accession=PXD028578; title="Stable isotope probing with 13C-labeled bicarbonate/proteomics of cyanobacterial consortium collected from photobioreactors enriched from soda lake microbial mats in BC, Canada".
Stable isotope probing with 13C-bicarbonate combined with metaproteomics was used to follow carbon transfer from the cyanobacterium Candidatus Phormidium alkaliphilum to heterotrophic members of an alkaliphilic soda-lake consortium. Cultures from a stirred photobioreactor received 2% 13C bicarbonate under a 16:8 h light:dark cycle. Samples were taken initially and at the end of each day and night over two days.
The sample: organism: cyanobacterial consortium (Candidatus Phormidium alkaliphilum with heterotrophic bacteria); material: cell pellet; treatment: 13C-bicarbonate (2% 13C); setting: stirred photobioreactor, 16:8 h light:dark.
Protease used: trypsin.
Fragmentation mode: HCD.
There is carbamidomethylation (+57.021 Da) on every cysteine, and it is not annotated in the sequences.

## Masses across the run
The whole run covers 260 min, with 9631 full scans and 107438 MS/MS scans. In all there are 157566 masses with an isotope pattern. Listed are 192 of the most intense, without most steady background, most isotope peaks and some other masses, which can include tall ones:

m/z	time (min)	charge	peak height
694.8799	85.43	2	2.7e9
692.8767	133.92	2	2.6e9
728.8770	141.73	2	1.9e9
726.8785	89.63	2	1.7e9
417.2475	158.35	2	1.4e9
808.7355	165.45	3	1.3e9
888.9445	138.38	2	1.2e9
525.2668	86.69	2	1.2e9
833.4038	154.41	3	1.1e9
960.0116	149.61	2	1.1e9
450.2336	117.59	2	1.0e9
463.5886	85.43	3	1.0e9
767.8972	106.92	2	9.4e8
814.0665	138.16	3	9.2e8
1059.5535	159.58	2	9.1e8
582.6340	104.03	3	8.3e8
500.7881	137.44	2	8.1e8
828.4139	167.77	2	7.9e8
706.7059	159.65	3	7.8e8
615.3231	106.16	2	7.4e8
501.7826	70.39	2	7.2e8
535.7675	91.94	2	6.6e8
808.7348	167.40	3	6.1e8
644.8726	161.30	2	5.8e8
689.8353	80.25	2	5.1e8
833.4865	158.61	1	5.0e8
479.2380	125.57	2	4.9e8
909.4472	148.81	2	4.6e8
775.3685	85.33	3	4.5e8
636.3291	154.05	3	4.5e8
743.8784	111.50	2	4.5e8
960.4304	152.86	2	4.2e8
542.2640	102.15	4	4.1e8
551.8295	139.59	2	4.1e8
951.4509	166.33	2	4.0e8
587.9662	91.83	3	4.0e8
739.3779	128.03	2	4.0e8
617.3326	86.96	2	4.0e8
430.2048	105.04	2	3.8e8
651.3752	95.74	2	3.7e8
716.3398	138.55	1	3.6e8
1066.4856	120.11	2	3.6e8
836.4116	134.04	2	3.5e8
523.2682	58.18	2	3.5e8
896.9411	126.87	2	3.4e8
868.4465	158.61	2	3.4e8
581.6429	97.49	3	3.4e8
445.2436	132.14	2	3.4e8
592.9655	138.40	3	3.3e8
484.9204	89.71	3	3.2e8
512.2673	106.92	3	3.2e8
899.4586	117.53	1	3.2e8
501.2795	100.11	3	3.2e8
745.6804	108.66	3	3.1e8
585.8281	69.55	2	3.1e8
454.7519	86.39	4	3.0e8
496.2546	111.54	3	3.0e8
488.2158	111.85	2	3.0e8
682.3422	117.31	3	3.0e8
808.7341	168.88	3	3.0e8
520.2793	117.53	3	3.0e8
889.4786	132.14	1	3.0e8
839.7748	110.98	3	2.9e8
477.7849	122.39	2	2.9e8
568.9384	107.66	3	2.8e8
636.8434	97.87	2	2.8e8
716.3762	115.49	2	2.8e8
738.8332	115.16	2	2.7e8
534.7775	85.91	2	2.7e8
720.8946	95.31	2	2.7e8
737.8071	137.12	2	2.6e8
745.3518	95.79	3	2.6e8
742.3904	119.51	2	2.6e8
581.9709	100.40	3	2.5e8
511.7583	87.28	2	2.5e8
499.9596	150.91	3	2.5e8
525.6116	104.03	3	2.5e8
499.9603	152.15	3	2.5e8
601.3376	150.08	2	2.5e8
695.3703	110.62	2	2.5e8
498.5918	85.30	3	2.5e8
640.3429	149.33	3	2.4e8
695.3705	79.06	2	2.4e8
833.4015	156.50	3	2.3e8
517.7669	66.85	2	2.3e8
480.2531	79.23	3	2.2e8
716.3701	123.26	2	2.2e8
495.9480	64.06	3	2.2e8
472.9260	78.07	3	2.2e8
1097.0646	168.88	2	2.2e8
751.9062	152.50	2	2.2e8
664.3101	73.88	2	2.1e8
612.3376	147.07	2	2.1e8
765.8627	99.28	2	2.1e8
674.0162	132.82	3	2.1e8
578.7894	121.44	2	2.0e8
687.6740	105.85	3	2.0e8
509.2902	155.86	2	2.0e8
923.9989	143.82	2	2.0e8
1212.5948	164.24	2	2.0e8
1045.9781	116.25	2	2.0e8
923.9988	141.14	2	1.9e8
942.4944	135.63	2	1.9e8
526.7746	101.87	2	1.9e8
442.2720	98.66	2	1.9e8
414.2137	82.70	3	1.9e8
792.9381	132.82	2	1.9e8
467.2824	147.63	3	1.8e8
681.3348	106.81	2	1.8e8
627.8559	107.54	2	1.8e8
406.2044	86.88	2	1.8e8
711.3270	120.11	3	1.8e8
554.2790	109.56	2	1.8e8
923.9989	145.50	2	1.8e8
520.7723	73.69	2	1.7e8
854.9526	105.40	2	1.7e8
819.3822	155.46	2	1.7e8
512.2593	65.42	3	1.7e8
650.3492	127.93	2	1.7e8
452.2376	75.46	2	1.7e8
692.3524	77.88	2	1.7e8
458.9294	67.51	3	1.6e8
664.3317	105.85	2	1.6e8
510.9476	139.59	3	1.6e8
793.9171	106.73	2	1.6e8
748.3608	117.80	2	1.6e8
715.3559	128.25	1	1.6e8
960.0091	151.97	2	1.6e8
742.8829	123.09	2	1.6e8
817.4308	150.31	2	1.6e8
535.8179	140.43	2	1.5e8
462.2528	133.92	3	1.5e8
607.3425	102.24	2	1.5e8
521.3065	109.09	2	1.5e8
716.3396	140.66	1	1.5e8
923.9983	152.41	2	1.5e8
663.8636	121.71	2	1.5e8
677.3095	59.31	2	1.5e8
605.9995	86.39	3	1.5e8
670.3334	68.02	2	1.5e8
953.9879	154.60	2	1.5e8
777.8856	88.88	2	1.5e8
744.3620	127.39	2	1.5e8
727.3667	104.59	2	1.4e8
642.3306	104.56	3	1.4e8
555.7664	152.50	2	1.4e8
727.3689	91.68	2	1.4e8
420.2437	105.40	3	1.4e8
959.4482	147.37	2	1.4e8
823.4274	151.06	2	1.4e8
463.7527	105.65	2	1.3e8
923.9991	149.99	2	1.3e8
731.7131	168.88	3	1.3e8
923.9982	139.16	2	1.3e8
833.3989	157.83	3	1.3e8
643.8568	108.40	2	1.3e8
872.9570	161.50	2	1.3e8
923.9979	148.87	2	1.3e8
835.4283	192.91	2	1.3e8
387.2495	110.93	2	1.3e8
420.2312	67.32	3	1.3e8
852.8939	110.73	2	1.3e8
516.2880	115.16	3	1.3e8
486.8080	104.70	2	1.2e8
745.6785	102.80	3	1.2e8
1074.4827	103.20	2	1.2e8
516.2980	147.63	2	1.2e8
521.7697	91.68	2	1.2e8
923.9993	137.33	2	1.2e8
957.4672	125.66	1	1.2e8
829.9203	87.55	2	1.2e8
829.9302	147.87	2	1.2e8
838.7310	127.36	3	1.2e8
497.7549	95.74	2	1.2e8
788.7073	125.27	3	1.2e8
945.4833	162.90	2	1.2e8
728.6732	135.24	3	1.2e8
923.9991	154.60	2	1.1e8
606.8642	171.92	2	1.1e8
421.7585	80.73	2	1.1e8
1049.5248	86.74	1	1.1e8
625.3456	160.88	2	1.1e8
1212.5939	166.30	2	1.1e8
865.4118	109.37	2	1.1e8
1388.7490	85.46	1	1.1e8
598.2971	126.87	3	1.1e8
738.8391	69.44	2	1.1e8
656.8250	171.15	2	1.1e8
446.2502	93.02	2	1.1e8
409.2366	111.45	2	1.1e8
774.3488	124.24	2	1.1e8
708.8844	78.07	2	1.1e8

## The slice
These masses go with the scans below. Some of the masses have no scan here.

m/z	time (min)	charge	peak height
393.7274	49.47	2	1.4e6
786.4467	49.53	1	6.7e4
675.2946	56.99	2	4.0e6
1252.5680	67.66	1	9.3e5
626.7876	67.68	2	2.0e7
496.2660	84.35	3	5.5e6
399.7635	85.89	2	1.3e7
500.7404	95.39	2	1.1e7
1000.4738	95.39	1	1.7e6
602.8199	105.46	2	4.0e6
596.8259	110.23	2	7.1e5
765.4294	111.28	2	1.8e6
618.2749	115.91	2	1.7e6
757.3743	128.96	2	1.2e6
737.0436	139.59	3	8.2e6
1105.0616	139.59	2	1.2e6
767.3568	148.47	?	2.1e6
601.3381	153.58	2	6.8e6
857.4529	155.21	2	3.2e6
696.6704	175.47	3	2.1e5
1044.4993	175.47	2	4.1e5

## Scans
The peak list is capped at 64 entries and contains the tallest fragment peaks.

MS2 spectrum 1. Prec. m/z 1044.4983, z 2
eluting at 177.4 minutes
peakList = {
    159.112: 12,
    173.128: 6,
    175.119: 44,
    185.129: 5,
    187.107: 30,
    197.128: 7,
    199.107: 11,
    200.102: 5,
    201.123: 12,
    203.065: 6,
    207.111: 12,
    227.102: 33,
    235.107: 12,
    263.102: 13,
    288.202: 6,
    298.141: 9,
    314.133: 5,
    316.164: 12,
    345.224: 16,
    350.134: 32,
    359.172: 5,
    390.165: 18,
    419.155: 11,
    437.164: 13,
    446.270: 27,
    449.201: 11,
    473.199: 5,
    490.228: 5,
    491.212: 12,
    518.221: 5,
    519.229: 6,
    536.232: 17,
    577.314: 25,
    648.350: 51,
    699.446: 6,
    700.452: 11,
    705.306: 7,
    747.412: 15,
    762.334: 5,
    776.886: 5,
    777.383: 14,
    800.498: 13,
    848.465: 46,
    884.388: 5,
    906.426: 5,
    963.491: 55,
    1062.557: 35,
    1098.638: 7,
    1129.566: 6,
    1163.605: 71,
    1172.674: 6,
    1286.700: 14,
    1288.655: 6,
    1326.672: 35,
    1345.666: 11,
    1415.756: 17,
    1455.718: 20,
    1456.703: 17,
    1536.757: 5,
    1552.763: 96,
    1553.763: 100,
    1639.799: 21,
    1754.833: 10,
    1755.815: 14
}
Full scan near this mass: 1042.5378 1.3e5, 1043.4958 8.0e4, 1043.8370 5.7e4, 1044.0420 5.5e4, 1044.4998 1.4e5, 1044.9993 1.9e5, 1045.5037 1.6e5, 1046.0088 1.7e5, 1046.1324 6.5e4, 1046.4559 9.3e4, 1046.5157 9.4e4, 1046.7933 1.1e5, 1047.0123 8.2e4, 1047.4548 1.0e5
Matched peaks: y1 +R at 175.119 | y2 +L at 288.202 | y4 +GT at 446.270 | y5 +M at 577.314 | y6 +A at 648.350 | y7 +V at 747.412 | y8 +T at 848.465 | y9 +D at 963.491 | y10 +V at 1062.557 | y11 +T at 1163.605 | y12 +Y at 1326.672 | y13 +E at 1455.718 | y14 +P at 1552.763 | y14++ at 776.886 | y15 +S at 1639.799 | y16 +D at 1754.833 | b2 +VS at 187.107 | b4 +FD at 449.201 | b5 +S at 536.232 | b7 +PE at 762.334 | b3-H2O at 316.164 | b5-H2O at 518.221 | a2 at 159.112 | TV-CO internal at 173.128 | PE-CO internal at 199.107 | TV internal at 201.123 | DS internal at 203.065 | SF-CO internal at 207.111 | PE internal at 227.102 | SF internal at 235.107 | FD internal at 263.102 | SPE internal at 314.133 | SFD internal at 350.134 | VAMG internal at 359.172 | PEY internal at 390.165 | SFDS internal at 437.164 | PEYT internal at 491.212 | PEYTVD internal at 705.306 | y14 M+1 at 1553.763
Likeliest peptide: VSFDSPEYTVDTVAMGTLR
Est. probability: 99%

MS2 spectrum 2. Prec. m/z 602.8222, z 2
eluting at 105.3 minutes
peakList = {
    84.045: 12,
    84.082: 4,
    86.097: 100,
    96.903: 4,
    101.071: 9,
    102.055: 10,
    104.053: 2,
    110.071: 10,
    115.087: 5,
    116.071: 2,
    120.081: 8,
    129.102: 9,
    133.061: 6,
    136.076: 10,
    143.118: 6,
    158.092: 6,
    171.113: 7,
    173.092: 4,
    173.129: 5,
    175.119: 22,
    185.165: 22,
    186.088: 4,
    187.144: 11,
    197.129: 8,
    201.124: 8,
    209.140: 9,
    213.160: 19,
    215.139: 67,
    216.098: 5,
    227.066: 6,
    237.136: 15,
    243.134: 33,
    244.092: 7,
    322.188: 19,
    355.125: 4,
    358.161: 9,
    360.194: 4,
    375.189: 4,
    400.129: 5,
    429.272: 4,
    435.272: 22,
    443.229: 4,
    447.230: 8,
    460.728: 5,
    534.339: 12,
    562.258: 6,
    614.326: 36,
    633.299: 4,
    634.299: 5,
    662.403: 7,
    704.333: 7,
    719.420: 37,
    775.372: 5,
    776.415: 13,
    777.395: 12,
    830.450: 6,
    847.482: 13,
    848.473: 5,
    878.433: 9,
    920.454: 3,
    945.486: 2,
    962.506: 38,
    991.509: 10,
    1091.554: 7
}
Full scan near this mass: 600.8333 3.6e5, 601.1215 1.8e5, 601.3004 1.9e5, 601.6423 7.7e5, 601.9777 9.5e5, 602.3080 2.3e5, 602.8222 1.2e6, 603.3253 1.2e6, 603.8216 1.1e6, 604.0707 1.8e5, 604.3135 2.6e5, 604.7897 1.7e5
Matched peaks: y1 +R at 175.119 | y2 +F at 322.188 | y3 +L at 435.272 | y4 +V at 534.339 | y5 +Q at 662.403 | y6 +G at 719.420 | y7 +Q at 847.482 | y8 +D at 962.506 | y9 +E at 1091.554 | b2 +LE at 243.134 | b3 +D at 358.161 | y1-NH3 at 158.092 | y7-NH3 at 830.450 | y8-NH3 at 945.486 | a2 at 215.139 | VL-CO internal at 185.165 | QG internal at 186.088 | VL internal at 213.160 | DQ-CO internal at 216.098 | DQ internal at 244.092 | immonium E-H2O at 84.045 | immonium L/I at 86.097 | immonium Q at 101.071 | immonium E at 102.055 | immonium F at 120.081
Likeliest peptide: LEDQGQVLFR
Est. probability: 99%

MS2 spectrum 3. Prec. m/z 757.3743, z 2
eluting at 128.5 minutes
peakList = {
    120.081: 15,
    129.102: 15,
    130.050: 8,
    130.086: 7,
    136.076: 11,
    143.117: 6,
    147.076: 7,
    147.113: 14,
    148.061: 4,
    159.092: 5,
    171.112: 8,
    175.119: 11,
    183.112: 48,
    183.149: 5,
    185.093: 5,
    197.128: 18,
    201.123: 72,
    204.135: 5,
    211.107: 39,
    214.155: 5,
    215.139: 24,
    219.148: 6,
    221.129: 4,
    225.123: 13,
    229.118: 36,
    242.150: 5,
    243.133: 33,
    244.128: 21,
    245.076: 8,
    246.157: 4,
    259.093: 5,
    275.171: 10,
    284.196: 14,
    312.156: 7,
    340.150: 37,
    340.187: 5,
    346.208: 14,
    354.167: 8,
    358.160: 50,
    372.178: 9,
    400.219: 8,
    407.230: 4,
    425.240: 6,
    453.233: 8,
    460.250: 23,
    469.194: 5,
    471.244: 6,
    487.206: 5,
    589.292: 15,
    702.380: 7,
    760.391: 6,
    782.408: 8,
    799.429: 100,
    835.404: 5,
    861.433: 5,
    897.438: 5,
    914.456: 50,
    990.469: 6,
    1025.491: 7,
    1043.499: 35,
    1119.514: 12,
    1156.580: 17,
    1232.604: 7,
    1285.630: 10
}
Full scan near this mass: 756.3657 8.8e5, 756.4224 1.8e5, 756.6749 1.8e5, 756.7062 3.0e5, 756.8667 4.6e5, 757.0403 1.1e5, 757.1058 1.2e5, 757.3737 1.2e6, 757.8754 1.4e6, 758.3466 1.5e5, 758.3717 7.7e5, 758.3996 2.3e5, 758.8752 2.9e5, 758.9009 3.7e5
Matched peaks: y1 +K at 147.113 | y3 +GA at 275.171 | y4 +A at 346.208 | y5 +N at 460.250 | y6 +E at 589.292 | y7 +L at 702.380 | y8 +P at 799.429 | y8++ at 400.219 | y9 +D at 914.456 | y10 +E at 1043.499 | y11 +L at 1156.580 | y12 +E at 1285.630 | b2 +DI at 229.118 | b3 +E at 358.160 | b4 +L at 471.244 | y1-H2O at 129.102 | y1-NH3 at 130.086 | y8-NH3 at 782.408 | y10-H2O at 1025.491 | b2-H2O at 211.107 | b3-H2O at 340.150 | b4-H2O at 453.233 | a2 at 201.123 | IE-CO internal at 215.139 | IE-H2O internal at 225.123 | IE internal at 243.133 | ED internal at 245.076 | PLE internal at 340.187 | ELE-H2O internal at 354.167 | ELE internal at 372.178 | ELED internal at 487.206
Likeliest peptide: DIELEDPLENAGAK
Est. probability: 99%

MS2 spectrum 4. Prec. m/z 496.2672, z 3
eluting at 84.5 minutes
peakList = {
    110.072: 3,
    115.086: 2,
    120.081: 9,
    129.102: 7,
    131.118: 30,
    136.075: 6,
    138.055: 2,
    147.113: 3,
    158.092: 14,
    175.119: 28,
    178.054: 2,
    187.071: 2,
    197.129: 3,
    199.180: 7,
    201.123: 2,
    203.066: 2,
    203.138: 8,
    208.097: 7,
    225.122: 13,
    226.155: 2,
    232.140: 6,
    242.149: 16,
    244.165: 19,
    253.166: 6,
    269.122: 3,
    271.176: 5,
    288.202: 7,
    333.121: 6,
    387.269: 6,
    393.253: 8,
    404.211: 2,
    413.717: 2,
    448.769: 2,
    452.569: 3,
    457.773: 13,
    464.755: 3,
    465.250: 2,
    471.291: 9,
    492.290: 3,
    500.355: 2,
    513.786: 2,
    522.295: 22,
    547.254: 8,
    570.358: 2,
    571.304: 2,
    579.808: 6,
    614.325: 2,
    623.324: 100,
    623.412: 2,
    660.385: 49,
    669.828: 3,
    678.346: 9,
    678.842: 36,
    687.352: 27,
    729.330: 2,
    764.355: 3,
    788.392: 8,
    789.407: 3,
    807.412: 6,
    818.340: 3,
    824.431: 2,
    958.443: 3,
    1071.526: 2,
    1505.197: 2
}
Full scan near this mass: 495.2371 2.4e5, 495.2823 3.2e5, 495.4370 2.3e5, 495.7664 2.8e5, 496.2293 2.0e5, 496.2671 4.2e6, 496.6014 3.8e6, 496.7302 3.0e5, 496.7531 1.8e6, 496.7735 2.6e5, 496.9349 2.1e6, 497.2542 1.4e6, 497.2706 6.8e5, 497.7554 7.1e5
Matched peaks: -
Likeliest peptide: no confident match

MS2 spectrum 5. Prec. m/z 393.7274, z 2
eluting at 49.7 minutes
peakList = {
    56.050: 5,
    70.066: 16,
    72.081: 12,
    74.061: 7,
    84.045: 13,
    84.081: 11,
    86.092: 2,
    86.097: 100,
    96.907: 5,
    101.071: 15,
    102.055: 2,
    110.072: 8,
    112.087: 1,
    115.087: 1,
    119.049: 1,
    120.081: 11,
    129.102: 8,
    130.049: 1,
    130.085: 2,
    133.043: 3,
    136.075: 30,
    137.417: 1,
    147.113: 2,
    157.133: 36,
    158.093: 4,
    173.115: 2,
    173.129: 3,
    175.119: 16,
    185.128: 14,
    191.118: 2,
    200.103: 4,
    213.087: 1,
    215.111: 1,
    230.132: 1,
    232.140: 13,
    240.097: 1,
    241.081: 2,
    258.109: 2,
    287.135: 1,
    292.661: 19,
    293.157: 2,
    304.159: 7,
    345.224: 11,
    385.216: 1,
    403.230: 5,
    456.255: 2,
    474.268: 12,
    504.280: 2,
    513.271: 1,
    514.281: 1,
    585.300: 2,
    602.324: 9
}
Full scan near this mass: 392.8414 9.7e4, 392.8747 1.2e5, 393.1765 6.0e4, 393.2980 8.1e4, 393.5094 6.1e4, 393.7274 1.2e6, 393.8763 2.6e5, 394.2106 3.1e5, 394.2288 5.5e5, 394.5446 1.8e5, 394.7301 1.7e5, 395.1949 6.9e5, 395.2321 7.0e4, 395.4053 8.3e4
Matched peaks: y1 +R at 175.119 | y2 +G at 232.140 | y3 +L at 345.224 | y4 +E at 474.268 | y5 +Q at 602.324 | b2 +LA at 185.128 | y1-NH3 at 158.093 | y2-NH3 at 215.111 | y4-H2O at 456.255 | y5-NH3 at 585.300 | y5-H2O++ at 292.661 | a2 at 157.133 | p-NH3++ at 385.216 | AQ internal at 200.103 | QE-H2O internal at 240.097 | QE internal at 258.109 | immonium E-H2O at 84.045 | immonium L/I at 86.097 | immonium Q at 101.071 | immonium E at 102.055 | immonium R-NH3 at 112.087
Likeliest peptide: LAQELGR
Est. probability: 85%
Competing matches: something else (15%)

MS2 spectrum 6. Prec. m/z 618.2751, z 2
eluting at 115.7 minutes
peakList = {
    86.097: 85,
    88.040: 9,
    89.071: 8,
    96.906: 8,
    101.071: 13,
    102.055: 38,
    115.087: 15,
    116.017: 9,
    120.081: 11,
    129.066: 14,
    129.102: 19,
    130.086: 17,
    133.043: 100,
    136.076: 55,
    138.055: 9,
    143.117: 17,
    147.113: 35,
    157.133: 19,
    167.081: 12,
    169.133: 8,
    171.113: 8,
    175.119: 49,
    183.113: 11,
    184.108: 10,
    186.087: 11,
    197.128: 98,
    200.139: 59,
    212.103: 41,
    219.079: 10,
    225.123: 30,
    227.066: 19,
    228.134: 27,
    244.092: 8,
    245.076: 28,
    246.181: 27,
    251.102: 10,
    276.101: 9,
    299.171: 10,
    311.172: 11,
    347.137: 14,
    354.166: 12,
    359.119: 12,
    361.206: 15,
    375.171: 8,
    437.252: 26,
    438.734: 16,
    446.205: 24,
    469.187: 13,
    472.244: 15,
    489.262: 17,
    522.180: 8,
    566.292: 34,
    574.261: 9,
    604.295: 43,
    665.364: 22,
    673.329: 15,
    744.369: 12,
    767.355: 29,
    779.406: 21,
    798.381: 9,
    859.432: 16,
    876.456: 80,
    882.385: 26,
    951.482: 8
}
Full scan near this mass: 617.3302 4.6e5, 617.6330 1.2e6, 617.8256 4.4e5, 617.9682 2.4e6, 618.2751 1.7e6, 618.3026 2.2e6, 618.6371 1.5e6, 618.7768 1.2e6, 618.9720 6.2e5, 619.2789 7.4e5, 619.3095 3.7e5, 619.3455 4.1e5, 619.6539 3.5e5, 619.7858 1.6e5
Matched peaks: y1 +K at 147.113 | y2 +V at 246.181 | y3 +D at 361.206 | y4 +Q at 489.262 | y5 +D at 604.295 | y6 +Y at 767.355 | y7 +D at 882.385 | b2 +(pyro)-QI at 225.123 | b3 +E at 354.166 | b4 +D at 469.187 | y1-H2O at 129.102 | y1-NH3 at 130.086 | y4-NH3 at 472.244 | y6-H2O++ at 375.171 | a2 at 197.128 | DQD internal at 359.119 | DYDQ internal at 522.180 | immonium L/I at 86.097 | immonium D at 88.040 | immonium Q at 101.071 | immonium E at 102.055 | immonium Y at 136.076
Likeliest peptide: (pyro)-QIEDYDQDVK
Est. probability: 99%

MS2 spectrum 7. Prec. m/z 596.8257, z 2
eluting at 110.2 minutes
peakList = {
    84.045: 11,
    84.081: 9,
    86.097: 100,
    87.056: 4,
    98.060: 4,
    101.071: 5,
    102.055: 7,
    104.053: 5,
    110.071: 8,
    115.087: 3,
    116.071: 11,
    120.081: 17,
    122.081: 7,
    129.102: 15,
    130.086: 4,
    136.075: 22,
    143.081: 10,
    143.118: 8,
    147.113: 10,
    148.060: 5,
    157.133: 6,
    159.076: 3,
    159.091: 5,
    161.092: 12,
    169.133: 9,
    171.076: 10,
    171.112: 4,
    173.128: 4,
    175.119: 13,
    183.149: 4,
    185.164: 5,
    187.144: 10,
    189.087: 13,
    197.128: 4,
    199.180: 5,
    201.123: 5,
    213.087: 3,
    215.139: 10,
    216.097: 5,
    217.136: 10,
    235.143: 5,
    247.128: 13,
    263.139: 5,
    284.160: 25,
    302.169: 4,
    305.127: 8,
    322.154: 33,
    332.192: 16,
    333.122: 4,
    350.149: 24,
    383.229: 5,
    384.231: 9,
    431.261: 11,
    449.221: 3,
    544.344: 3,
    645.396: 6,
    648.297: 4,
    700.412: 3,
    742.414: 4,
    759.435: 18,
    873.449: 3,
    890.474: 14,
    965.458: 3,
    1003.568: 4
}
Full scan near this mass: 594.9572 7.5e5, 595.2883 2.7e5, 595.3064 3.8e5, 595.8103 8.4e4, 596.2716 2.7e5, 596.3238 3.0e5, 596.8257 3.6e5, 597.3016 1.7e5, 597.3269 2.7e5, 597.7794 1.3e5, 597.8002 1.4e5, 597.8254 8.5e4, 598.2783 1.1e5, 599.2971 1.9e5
Matched peaks: y1 +K at 147.113 | y3 +GQ at 332.192 | y4 +V at 431.261 | y5 +L at 544.344 | y6 +T at 645.396 | y7 +N at 759.435 | y8 +M at 890.474 | y9 +L at 1003.568 | b2 +ST at 189.087 | b3 +L at 302.169 | b6 +MNT at 648.297 | y1-H2O at 129.102 | y1-NH3 at 130.086 | y7-NH3 at 742.414 | y8-NH3 at 873.449 | b2-H2O at 171.076 | b3-H2O at 284.160 | a2 at 161.092 | TL-CO internal at 187.144 | TL-H2O internal at 197.128 | TL internal at 215.139 | NT internal at 216.097 | immonium Q-NH3 at 84.045 | immonium K-NH3 at 84.081 | immonium L/I at 86.097 | immonium N at 87.056 | immonium Q at 101.071 | immonium M at 104.053
Likeliest peptide: STLMNTLVGQK selected as M+1
Est. probability: 99%

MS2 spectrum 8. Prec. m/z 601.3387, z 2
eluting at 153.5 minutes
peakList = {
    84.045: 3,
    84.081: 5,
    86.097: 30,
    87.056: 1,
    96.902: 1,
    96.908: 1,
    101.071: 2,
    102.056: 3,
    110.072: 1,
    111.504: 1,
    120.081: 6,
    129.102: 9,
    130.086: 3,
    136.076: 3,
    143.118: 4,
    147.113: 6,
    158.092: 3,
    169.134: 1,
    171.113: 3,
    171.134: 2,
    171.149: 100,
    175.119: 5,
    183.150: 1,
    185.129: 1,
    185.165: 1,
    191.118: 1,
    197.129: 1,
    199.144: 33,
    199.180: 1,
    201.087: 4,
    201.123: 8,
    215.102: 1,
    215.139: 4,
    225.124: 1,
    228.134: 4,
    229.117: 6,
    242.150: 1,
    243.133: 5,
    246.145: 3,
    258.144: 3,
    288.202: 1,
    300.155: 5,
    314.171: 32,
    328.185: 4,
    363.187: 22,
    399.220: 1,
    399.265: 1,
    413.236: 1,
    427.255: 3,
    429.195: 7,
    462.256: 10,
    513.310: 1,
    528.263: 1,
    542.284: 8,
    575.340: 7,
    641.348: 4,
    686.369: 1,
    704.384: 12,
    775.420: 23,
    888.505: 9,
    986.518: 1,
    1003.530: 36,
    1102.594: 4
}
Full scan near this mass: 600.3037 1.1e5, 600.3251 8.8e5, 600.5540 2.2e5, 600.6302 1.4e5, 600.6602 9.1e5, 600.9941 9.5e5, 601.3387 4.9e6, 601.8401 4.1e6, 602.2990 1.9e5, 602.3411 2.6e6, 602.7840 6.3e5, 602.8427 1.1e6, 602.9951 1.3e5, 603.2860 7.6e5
Matched peaks: y1 +K at 147.113 | y3 +SE at 363.187 | y4 +V at 462.256 | y5 +L at 575.340 | y6 +E at 704.384 | y7 +A at 775.420 | y8 +L at 888.505 | y9 +D at 1003.530 | y10 +V at 1102.594 | b2 +VV at 199.144 | b3 +D at 314.171 | b4 +L at 427.255 | y1-H2O at 129.102 | y1-NH3 at 130.086 | y2-H2O at 258.144 | y6-H2O at 686.369 | a2 at 171.149 | LA internal at 185.129 | AE internal at 201.087 | DL-CO internal at 201.123 | VD internal at 215.102 | EL-CO internal at 215.139 | EL-H2O internal at 225.124 | DL internal at 229.117 | EL internal at 243.133 | DLA internal at 300.155 | VDL internal at 328.185 | DLAE internal at 429.195 | immonium E-H2O at 84.045 | immonium K-NH3 at 84.081 | immonium L/I at 86.097 | immonium E at 102.056
Likeliest peptide: VVDLAELVSEK
Est. probability: 99%

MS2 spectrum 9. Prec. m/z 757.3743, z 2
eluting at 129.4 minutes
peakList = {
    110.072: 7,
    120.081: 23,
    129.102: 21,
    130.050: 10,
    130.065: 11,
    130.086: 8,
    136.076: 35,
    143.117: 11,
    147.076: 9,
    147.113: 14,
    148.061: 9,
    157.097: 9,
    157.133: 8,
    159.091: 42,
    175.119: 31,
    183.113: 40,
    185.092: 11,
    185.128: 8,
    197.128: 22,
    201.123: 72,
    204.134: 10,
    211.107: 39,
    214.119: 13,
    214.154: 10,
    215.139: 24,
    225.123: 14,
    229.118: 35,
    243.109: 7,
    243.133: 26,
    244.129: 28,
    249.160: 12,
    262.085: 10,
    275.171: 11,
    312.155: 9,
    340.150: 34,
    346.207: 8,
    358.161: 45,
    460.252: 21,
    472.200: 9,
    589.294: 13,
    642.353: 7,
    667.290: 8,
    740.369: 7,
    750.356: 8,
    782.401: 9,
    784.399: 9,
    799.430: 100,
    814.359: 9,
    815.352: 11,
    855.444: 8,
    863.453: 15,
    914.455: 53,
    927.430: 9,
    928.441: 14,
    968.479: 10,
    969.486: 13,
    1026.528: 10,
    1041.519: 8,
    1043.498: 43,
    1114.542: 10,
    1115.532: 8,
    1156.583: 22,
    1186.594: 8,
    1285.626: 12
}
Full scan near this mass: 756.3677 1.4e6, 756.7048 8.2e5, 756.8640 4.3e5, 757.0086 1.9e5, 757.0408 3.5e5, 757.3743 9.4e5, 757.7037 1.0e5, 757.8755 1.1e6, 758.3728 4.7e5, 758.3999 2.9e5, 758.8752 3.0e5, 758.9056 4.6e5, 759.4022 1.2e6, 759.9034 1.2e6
The same precursor as scan 3. Recurring here: that scan's y4, y5, y6, y8, y9, y10, y11 and y12.
Matched peaks: y1 +K at 147.113 | y3 +GA at 275.171 | y4 +A at 346.207 | y5 +N at 460.252 | y6 +E at 589.294 | y8 +PL at 799.430 | y9 +D at 914.455 | y10 +E at 1043.498 | y11 +L at 1156.583 | y12 +E at 1285.626 | b2 +DI at 229.118 | b3 +E at 358.161 | y1-H2O at 129.102 | y1-NH3 at 130.086 | y8-NH3 at 782.401 | b2-H2O at 211.107 | b3-H2O at 340.150 | a2 at 201.123 | IE-CO internal at 215.139 | IE-H2O internal at 225.123 | NAG internal at 243.109 | IE internal at 243.133
Likeliest peptide: DIELEDPLENAGAK
Est. probability: 99%

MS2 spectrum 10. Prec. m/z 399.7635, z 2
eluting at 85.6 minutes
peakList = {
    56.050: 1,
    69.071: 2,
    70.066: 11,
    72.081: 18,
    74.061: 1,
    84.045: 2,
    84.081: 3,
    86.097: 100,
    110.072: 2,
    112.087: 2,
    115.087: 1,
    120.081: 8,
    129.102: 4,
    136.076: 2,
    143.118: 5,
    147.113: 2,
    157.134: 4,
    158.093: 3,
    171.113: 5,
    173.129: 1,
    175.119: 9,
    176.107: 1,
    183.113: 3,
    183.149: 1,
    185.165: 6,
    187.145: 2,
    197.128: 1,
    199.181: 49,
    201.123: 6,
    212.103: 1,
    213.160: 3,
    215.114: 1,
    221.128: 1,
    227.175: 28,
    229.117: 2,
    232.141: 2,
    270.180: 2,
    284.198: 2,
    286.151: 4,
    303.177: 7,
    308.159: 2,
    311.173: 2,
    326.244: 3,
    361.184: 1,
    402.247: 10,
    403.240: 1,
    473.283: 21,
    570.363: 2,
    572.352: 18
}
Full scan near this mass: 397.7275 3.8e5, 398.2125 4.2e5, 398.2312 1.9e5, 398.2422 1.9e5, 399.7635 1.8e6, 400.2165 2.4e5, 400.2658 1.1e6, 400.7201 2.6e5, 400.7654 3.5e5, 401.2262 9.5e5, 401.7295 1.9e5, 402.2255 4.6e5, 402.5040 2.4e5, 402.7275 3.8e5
Matched peaks: y1 +R at 175.119 | y2 +G at 232.141 | y3 +A at 303.177 | y4 +V at 402.247 | y5 +A at 473.283 | y6 +V at 572.352 | b2 +IL at 227.175 | b3 +V at 326.244 | y1-NH3 at 158.093 | y2-NH3 at 215.114 | y3-NH3 at 286.151 | a2 at 199.181 | VA-CO internal at 143.118 | VA internal at 171.113 | LV-CO internal at 185.165 | LV internal at 213.160 | VAV internal at 270.180 | LVA internal at 284.198 | immonium V at 72.081 | immonium L/I at 86.097 | immonium R-NH3 at 112.087
Likeliest peptide: ILVAVAGR
Est. probability: 99%

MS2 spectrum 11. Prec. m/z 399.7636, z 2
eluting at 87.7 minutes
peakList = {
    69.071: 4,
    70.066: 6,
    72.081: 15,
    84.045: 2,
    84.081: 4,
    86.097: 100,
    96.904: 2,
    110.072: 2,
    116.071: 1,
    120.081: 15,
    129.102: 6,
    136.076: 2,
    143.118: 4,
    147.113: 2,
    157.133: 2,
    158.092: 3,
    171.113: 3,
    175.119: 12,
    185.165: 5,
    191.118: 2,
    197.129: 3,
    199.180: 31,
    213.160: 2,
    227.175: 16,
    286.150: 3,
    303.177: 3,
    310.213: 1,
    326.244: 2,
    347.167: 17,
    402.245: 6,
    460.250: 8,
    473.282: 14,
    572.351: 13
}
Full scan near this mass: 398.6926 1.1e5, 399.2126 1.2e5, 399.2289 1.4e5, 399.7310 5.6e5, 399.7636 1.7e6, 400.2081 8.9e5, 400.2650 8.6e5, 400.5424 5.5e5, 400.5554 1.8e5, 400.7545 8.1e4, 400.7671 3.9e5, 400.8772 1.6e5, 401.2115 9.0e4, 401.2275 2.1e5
Same precursor as scan 10, but 2 min later. Shared peaks include scan 10's b2, b3, y1, y3, y4, y5 and y6.
Matched peaks: y1 +R at 175.119 | y3 +AG at 303.177 | y4 +V at 402.245 | y5 +A at 473.282 | y6 +V at 572.351 | b2 +IL at 227.175 | b3 +V at 326.244 | y1-NH3 at 158.092 | y3-NH3 at 286.150 | a2 at 199.180 | VA-CO internal at 143.118 | VA internal at 171.113 | LV-CO internal at 185.165 | LV internal at 213.160 | immonium V at 72.081 | immonium L/I at 86.097
Likeliest peptide: ILVAVAGR
Est. probability: 99%

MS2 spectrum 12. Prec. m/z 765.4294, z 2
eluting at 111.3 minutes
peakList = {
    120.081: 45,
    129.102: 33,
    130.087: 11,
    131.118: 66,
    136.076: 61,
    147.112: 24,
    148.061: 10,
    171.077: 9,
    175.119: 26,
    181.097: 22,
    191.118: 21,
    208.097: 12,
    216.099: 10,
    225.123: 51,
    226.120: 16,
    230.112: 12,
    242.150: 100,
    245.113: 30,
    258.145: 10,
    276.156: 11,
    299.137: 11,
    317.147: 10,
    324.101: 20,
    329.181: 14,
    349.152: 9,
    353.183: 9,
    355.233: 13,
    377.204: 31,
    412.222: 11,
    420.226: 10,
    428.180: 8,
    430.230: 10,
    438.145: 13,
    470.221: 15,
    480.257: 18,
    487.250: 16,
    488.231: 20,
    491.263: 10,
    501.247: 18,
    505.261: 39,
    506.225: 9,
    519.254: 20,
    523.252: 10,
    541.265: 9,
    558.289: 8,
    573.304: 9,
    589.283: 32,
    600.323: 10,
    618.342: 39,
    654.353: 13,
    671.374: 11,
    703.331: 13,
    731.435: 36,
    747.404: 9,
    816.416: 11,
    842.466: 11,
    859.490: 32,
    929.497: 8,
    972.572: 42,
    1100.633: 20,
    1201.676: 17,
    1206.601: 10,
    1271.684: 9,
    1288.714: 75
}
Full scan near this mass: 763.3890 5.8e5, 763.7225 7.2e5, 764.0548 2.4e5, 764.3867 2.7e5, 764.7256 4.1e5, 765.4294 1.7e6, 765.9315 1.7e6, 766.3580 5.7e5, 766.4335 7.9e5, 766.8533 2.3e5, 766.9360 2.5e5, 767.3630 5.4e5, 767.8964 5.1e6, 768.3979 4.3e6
Matched peaks: y1 +K at 147.112 | y2 +E at 276.156 | y3 +T at 377.204 | y4 +Q at 505.261 | y5 +I at 618.342 | y6 +L at 731.435 | y7 +Q at 859.490 | y8 +L at 972.572 | y9 +Q at 1100.633 | y10 +T at 1201.676 | y11 +S at 1288.714 | b2 +LQ at 242.150 | b3 +S at 329.181 | b4 +T at 430.230 | b5 +Q at 558.289 | b6 +L at 671.374 | y1-H2O at 129.102 | y1-NH3 at 130.087 | y2-H2O at 258.145 | y4-H2O at 487.250 | y4-NH3 at 488.231 | y7-NH3 at 842.466 | y11-NH3 at 1271.684 | b2-NH3 at 225.123 | b4-H2O at 412.222 | b5-NH3 at 541.265 | b6-NH3 at 654.353 | QS internal at 216.099 | TQ internal at 230.112 | QST-H2O internal at 299.137 | QST internal at 317.147 | LQL internal at 355.233
Likeliest peptide: LQSTQLQLIQTEK
Est. probability: 99%

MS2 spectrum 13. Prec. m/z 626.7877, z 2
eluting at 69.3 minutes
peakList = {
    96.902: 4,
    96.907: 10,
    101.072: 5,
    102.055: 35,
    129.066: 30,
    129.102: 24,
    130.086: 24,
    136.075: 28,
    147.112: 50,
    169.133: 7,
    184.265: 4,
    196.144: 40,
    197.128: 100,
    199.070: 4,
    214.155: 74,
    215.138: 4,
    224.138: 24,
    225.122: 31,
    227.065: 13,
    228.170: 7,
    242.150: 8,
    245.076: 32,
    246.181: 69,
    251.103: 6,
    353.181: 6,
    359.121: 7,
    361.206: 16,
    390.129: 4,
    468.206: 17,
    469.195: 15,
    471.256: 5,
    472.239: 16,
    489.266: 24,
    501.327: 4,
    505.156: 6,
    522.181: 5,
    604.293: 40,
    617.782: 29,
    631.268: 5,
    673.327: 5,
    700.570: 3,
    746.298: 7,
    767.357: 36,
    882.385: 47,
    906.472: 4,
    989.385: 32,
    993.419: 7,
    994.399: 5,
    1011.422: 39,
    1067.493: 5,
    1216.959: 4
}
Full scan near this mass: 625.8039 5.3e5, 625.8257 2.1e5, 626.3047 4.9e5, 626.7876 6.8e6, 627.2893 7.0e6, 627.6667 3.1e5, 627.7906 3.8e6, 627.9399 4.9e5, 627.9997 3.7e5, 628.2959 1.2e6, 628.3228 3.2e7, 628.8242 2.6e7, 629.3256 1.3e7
Against scan 6, the neutral mass is about 17.03 Da heavier. Shared peaks include that scan's y1, y2, y3, y4, y5, y6 and y7. Moved by the same mass: that scan's b2 to 242.150.
Matched peaks: y1 +K at 147.112 | y2 +V at 246.181 | y3 +D at 361.206 | y4 +Q at 489.266 | y5 +D at 604.293 | y6 +Y at 767.357 | y7 +D at 882.385 | y8 +E at 1011.422 | b2 +QI at 242.150 | y1-H2O at 129.102 | y1-NH3 at 130.086 | y2-H2O at 228.170 | y4-H2O at 471.256 | y4-NH3 at 472.239 | y8-H2O at 993.419 | y8-NH3 at 994.399 | b2-H2O at 224.138 | b2-NH3 at 225.122 | b3-H2O at 353.181 | b4-H2O at 468.206 | b4-NH3 at 469.195 | b5-H2O at 631.268 | b6-H2O at 746.298 | b8-H2O at 989.385 | a1 at 101.072 | a2 at 214.155 | p-H2O++ at 617.782 | ED-H2O internal at 227.065 | ED internal at 245.076 | DQD internal at 359.121 | DYDQ internal at 522.181 | immonium E at 102.055 | immonium Y at 136.075
Likeliest peptide: QIEDYDQDVK
Est. probability: 99%

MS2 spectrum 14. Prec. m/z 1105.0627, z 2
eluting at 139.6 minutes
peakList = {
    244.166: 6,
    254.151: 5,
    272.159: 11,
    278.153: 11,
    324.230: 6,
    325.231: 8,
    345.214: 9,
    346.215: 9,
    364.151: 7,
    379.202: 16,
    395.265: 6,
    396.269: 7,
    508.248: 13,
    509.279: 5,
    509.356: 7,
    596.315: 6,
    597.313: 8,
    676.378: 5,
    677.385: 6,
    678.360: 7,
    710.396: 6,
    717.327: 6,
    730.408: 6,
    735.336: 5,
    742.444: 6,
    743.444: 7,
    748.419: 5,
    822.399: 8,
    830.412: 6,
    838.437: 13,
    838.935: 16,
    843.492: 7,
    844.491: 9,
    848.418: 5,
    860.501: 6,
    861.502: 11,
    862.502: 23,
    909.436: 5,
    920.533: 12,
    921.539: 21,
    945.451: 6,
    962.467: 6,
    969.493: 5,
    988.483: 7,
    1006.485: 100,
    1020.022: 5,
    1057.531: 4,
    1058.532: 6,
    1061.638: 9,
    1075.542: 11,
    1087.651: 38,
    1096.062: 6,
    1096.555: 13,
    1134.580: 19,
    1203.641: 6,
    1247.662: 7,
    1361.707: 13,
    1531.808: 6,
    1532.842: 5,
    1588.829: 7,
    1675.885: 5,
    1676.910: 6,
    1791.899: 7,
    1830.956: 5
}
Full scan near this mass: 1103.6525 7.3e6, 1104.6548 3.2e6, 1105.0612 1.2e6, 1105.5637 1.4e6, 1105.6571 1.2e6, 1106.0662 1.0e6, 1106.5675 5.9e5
Matched peaks: y2 +MK at 278.153 | y3 +T at 379.202 | y4 +E at 508.248 | y6 +GI at 678.360 | y8 +GS at 822.399 | y9 +S at 909.436 | y10 +P at 1006.485 | y11 +K at 1134.580 | y12 +L at 1247.662 | y13 +N at 1361.707 | y15 +GL at 1531.808 | y16 +G at 1588.829 | y17 +S at 1675.885 | y17++ at 838.437 | y19++ +FD at 969.493 | y20++ +T at 1020.022 | b3 +GLT at 272.159 | b8 at 735.336 | b9 +L at 848.418 | b10 +N at 962.467 | b11 +L at 1075.542 | b12 +K at 1203.641 | b19 at 1830.956 | y10-H2O at 988.483 | b3-H2O at 254.151 | b8-H2O at 717.327 | b9-H2O at 830.412 | b11-H2O at 1057.531 | b11-NH3 at 1058.532 | a3 at 244.166 | p-H2O++ at 1096.062 | p-NH3++ at 1096.555 | TFD internal at 364.151 | y17++ M+1 at 838.935
Likeliest peptide: GLTFDSGGLNLKPSGSGIETMK
Est. probability: 99%

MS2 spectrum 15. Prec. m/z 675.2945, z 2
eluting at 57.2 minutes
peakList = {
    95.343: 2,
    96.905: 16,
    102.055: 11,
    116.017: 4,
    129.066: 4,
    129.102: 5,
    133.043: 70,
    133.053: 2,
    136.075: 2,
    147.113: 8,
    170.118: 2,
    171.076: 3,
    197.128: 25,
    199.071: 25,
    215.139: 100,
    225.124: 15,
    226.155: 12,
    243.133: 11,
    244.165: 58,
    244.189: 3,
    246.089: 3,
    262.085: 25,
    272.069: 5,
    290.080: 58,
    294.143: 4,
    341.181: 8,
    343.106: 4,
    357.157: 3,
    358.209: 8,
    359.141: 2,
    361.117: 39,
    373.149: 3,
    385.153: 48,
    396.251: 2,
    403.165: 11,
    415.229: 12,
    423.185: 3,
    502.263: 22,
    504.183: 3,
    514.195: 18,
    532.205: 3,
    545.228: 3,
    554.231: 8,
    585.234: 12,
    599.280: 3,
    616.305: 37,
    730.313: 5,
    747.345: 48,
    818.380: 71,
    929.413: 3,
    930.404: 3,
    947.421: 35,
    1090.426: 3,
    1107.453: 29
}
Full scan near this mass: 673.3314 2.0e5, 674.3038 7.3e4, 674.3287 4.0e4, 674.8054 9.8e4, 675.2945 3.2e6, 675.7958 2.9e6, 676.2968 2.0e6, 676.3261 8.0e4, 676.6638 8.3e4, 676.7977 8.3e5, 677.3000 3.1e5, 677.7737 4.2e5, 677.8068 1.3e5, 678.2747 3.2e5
Matched peaks: -
Likeliest peptide: unknown

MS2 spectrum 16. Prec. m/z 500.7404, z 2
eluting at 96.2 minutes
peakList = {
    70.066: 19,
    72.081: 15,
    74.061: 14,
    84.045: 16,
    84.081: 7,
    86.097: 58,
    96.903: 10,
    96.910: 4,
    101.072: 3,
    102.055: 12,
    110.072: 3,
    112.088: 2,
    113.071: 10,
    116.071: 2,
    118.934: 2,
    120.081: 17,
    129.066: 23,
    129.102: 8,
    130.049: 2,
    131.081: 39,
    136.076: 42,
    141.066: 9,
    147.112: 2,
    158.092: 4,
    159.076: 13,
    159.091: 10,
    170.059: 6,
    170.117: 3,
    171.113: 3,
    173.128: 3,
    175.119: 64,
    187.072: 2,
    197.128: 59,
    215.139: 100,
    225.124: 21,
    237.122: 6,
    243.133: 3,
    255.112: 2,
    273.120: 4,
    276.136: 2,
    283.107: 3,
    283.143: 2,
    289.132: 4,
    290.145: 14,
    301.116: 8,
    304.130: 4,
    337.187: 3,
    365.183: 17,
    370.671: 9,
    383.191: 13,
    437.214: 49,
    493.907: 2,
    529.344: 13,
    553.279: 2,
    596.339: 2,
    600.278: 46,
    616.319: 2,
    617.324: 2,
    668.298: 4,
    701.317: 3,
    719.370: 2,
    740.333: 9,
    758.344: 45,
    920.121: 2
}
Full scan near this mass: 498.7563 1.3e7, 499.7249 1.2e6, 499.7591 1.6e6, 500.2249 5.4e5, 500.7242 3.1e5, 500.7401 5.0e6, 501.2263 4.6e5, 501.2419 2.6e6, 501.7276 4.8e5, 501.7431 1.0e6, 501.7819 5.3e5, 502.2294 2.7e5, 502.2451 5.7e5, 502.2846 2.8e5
Matched peaks: y1 +R at 175.119 | y2 +D at 290.145 | y3 +F at 437.214 | y4 +Y at 600.278 | y5 +T at 701.317 | y6 +G at 758.344 | b2 +EI at 243.133 | y1-NH3 at 158.092 | y2-NH3 at 273.120 | y6-H2O at 740.333 | y6-H2O++ at 370.671 | b2-H2O at 225.124 | b4-H2O at 383.191 | a1 at 102.055 | a2 at 215.139 | GT-CO internal at 131.081 | GT-H2O internal at 141.066 | GT internal at 159.076 | IG internal at 171.113 | immonium T at 74.061 | immonium E-H2O at 84.045 | immonium L/I at 86.097 | immonium R-NH3 at 112.088 | immonium F at 120.081 | immonium Y at 136.076
Likeliest peptide: EIGTYFDR
Est. probability: 99%

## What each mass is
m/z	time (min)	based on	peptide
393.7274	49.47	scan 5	LAQELGR
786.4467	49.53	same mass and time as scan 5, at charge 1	LAQELGR
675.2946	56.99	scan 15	unknown
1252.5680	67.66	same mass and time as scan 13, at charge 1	QIEDYDQDVK
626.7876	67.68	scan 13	QIEDYDQDVK
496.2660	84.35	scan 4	unknown
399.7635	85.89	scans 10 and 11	ILVAVAGR
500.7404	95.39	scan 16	EIGTYFDR
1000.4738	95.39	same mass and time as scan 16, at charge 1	EIGTYFDR
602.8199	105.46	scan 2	LEDQGQVLFR
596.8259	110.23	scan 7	STLMNTLVGQK selected as M+1
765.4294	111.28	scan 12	LQSTQLQLIQTEK
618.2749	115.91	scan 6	(pyro)-QIEDYDQDVK
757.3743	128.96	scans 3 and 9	DIELEDPLENAGAK
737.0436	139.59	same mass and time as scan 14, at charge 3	GLTFDSGGLNLKPSGSGIETMK
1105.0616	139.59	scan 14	GLTFDSGGLNLKPSGSGIETMK
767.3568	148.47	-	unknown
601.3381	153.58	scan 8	VVDLAELVSEK
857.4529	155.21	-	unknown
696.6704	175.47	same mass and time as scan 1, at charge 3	VSFDSPEYTVDTVAMGTLR
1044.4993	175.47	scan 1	VSFDSPEYTVDTVAMGTLR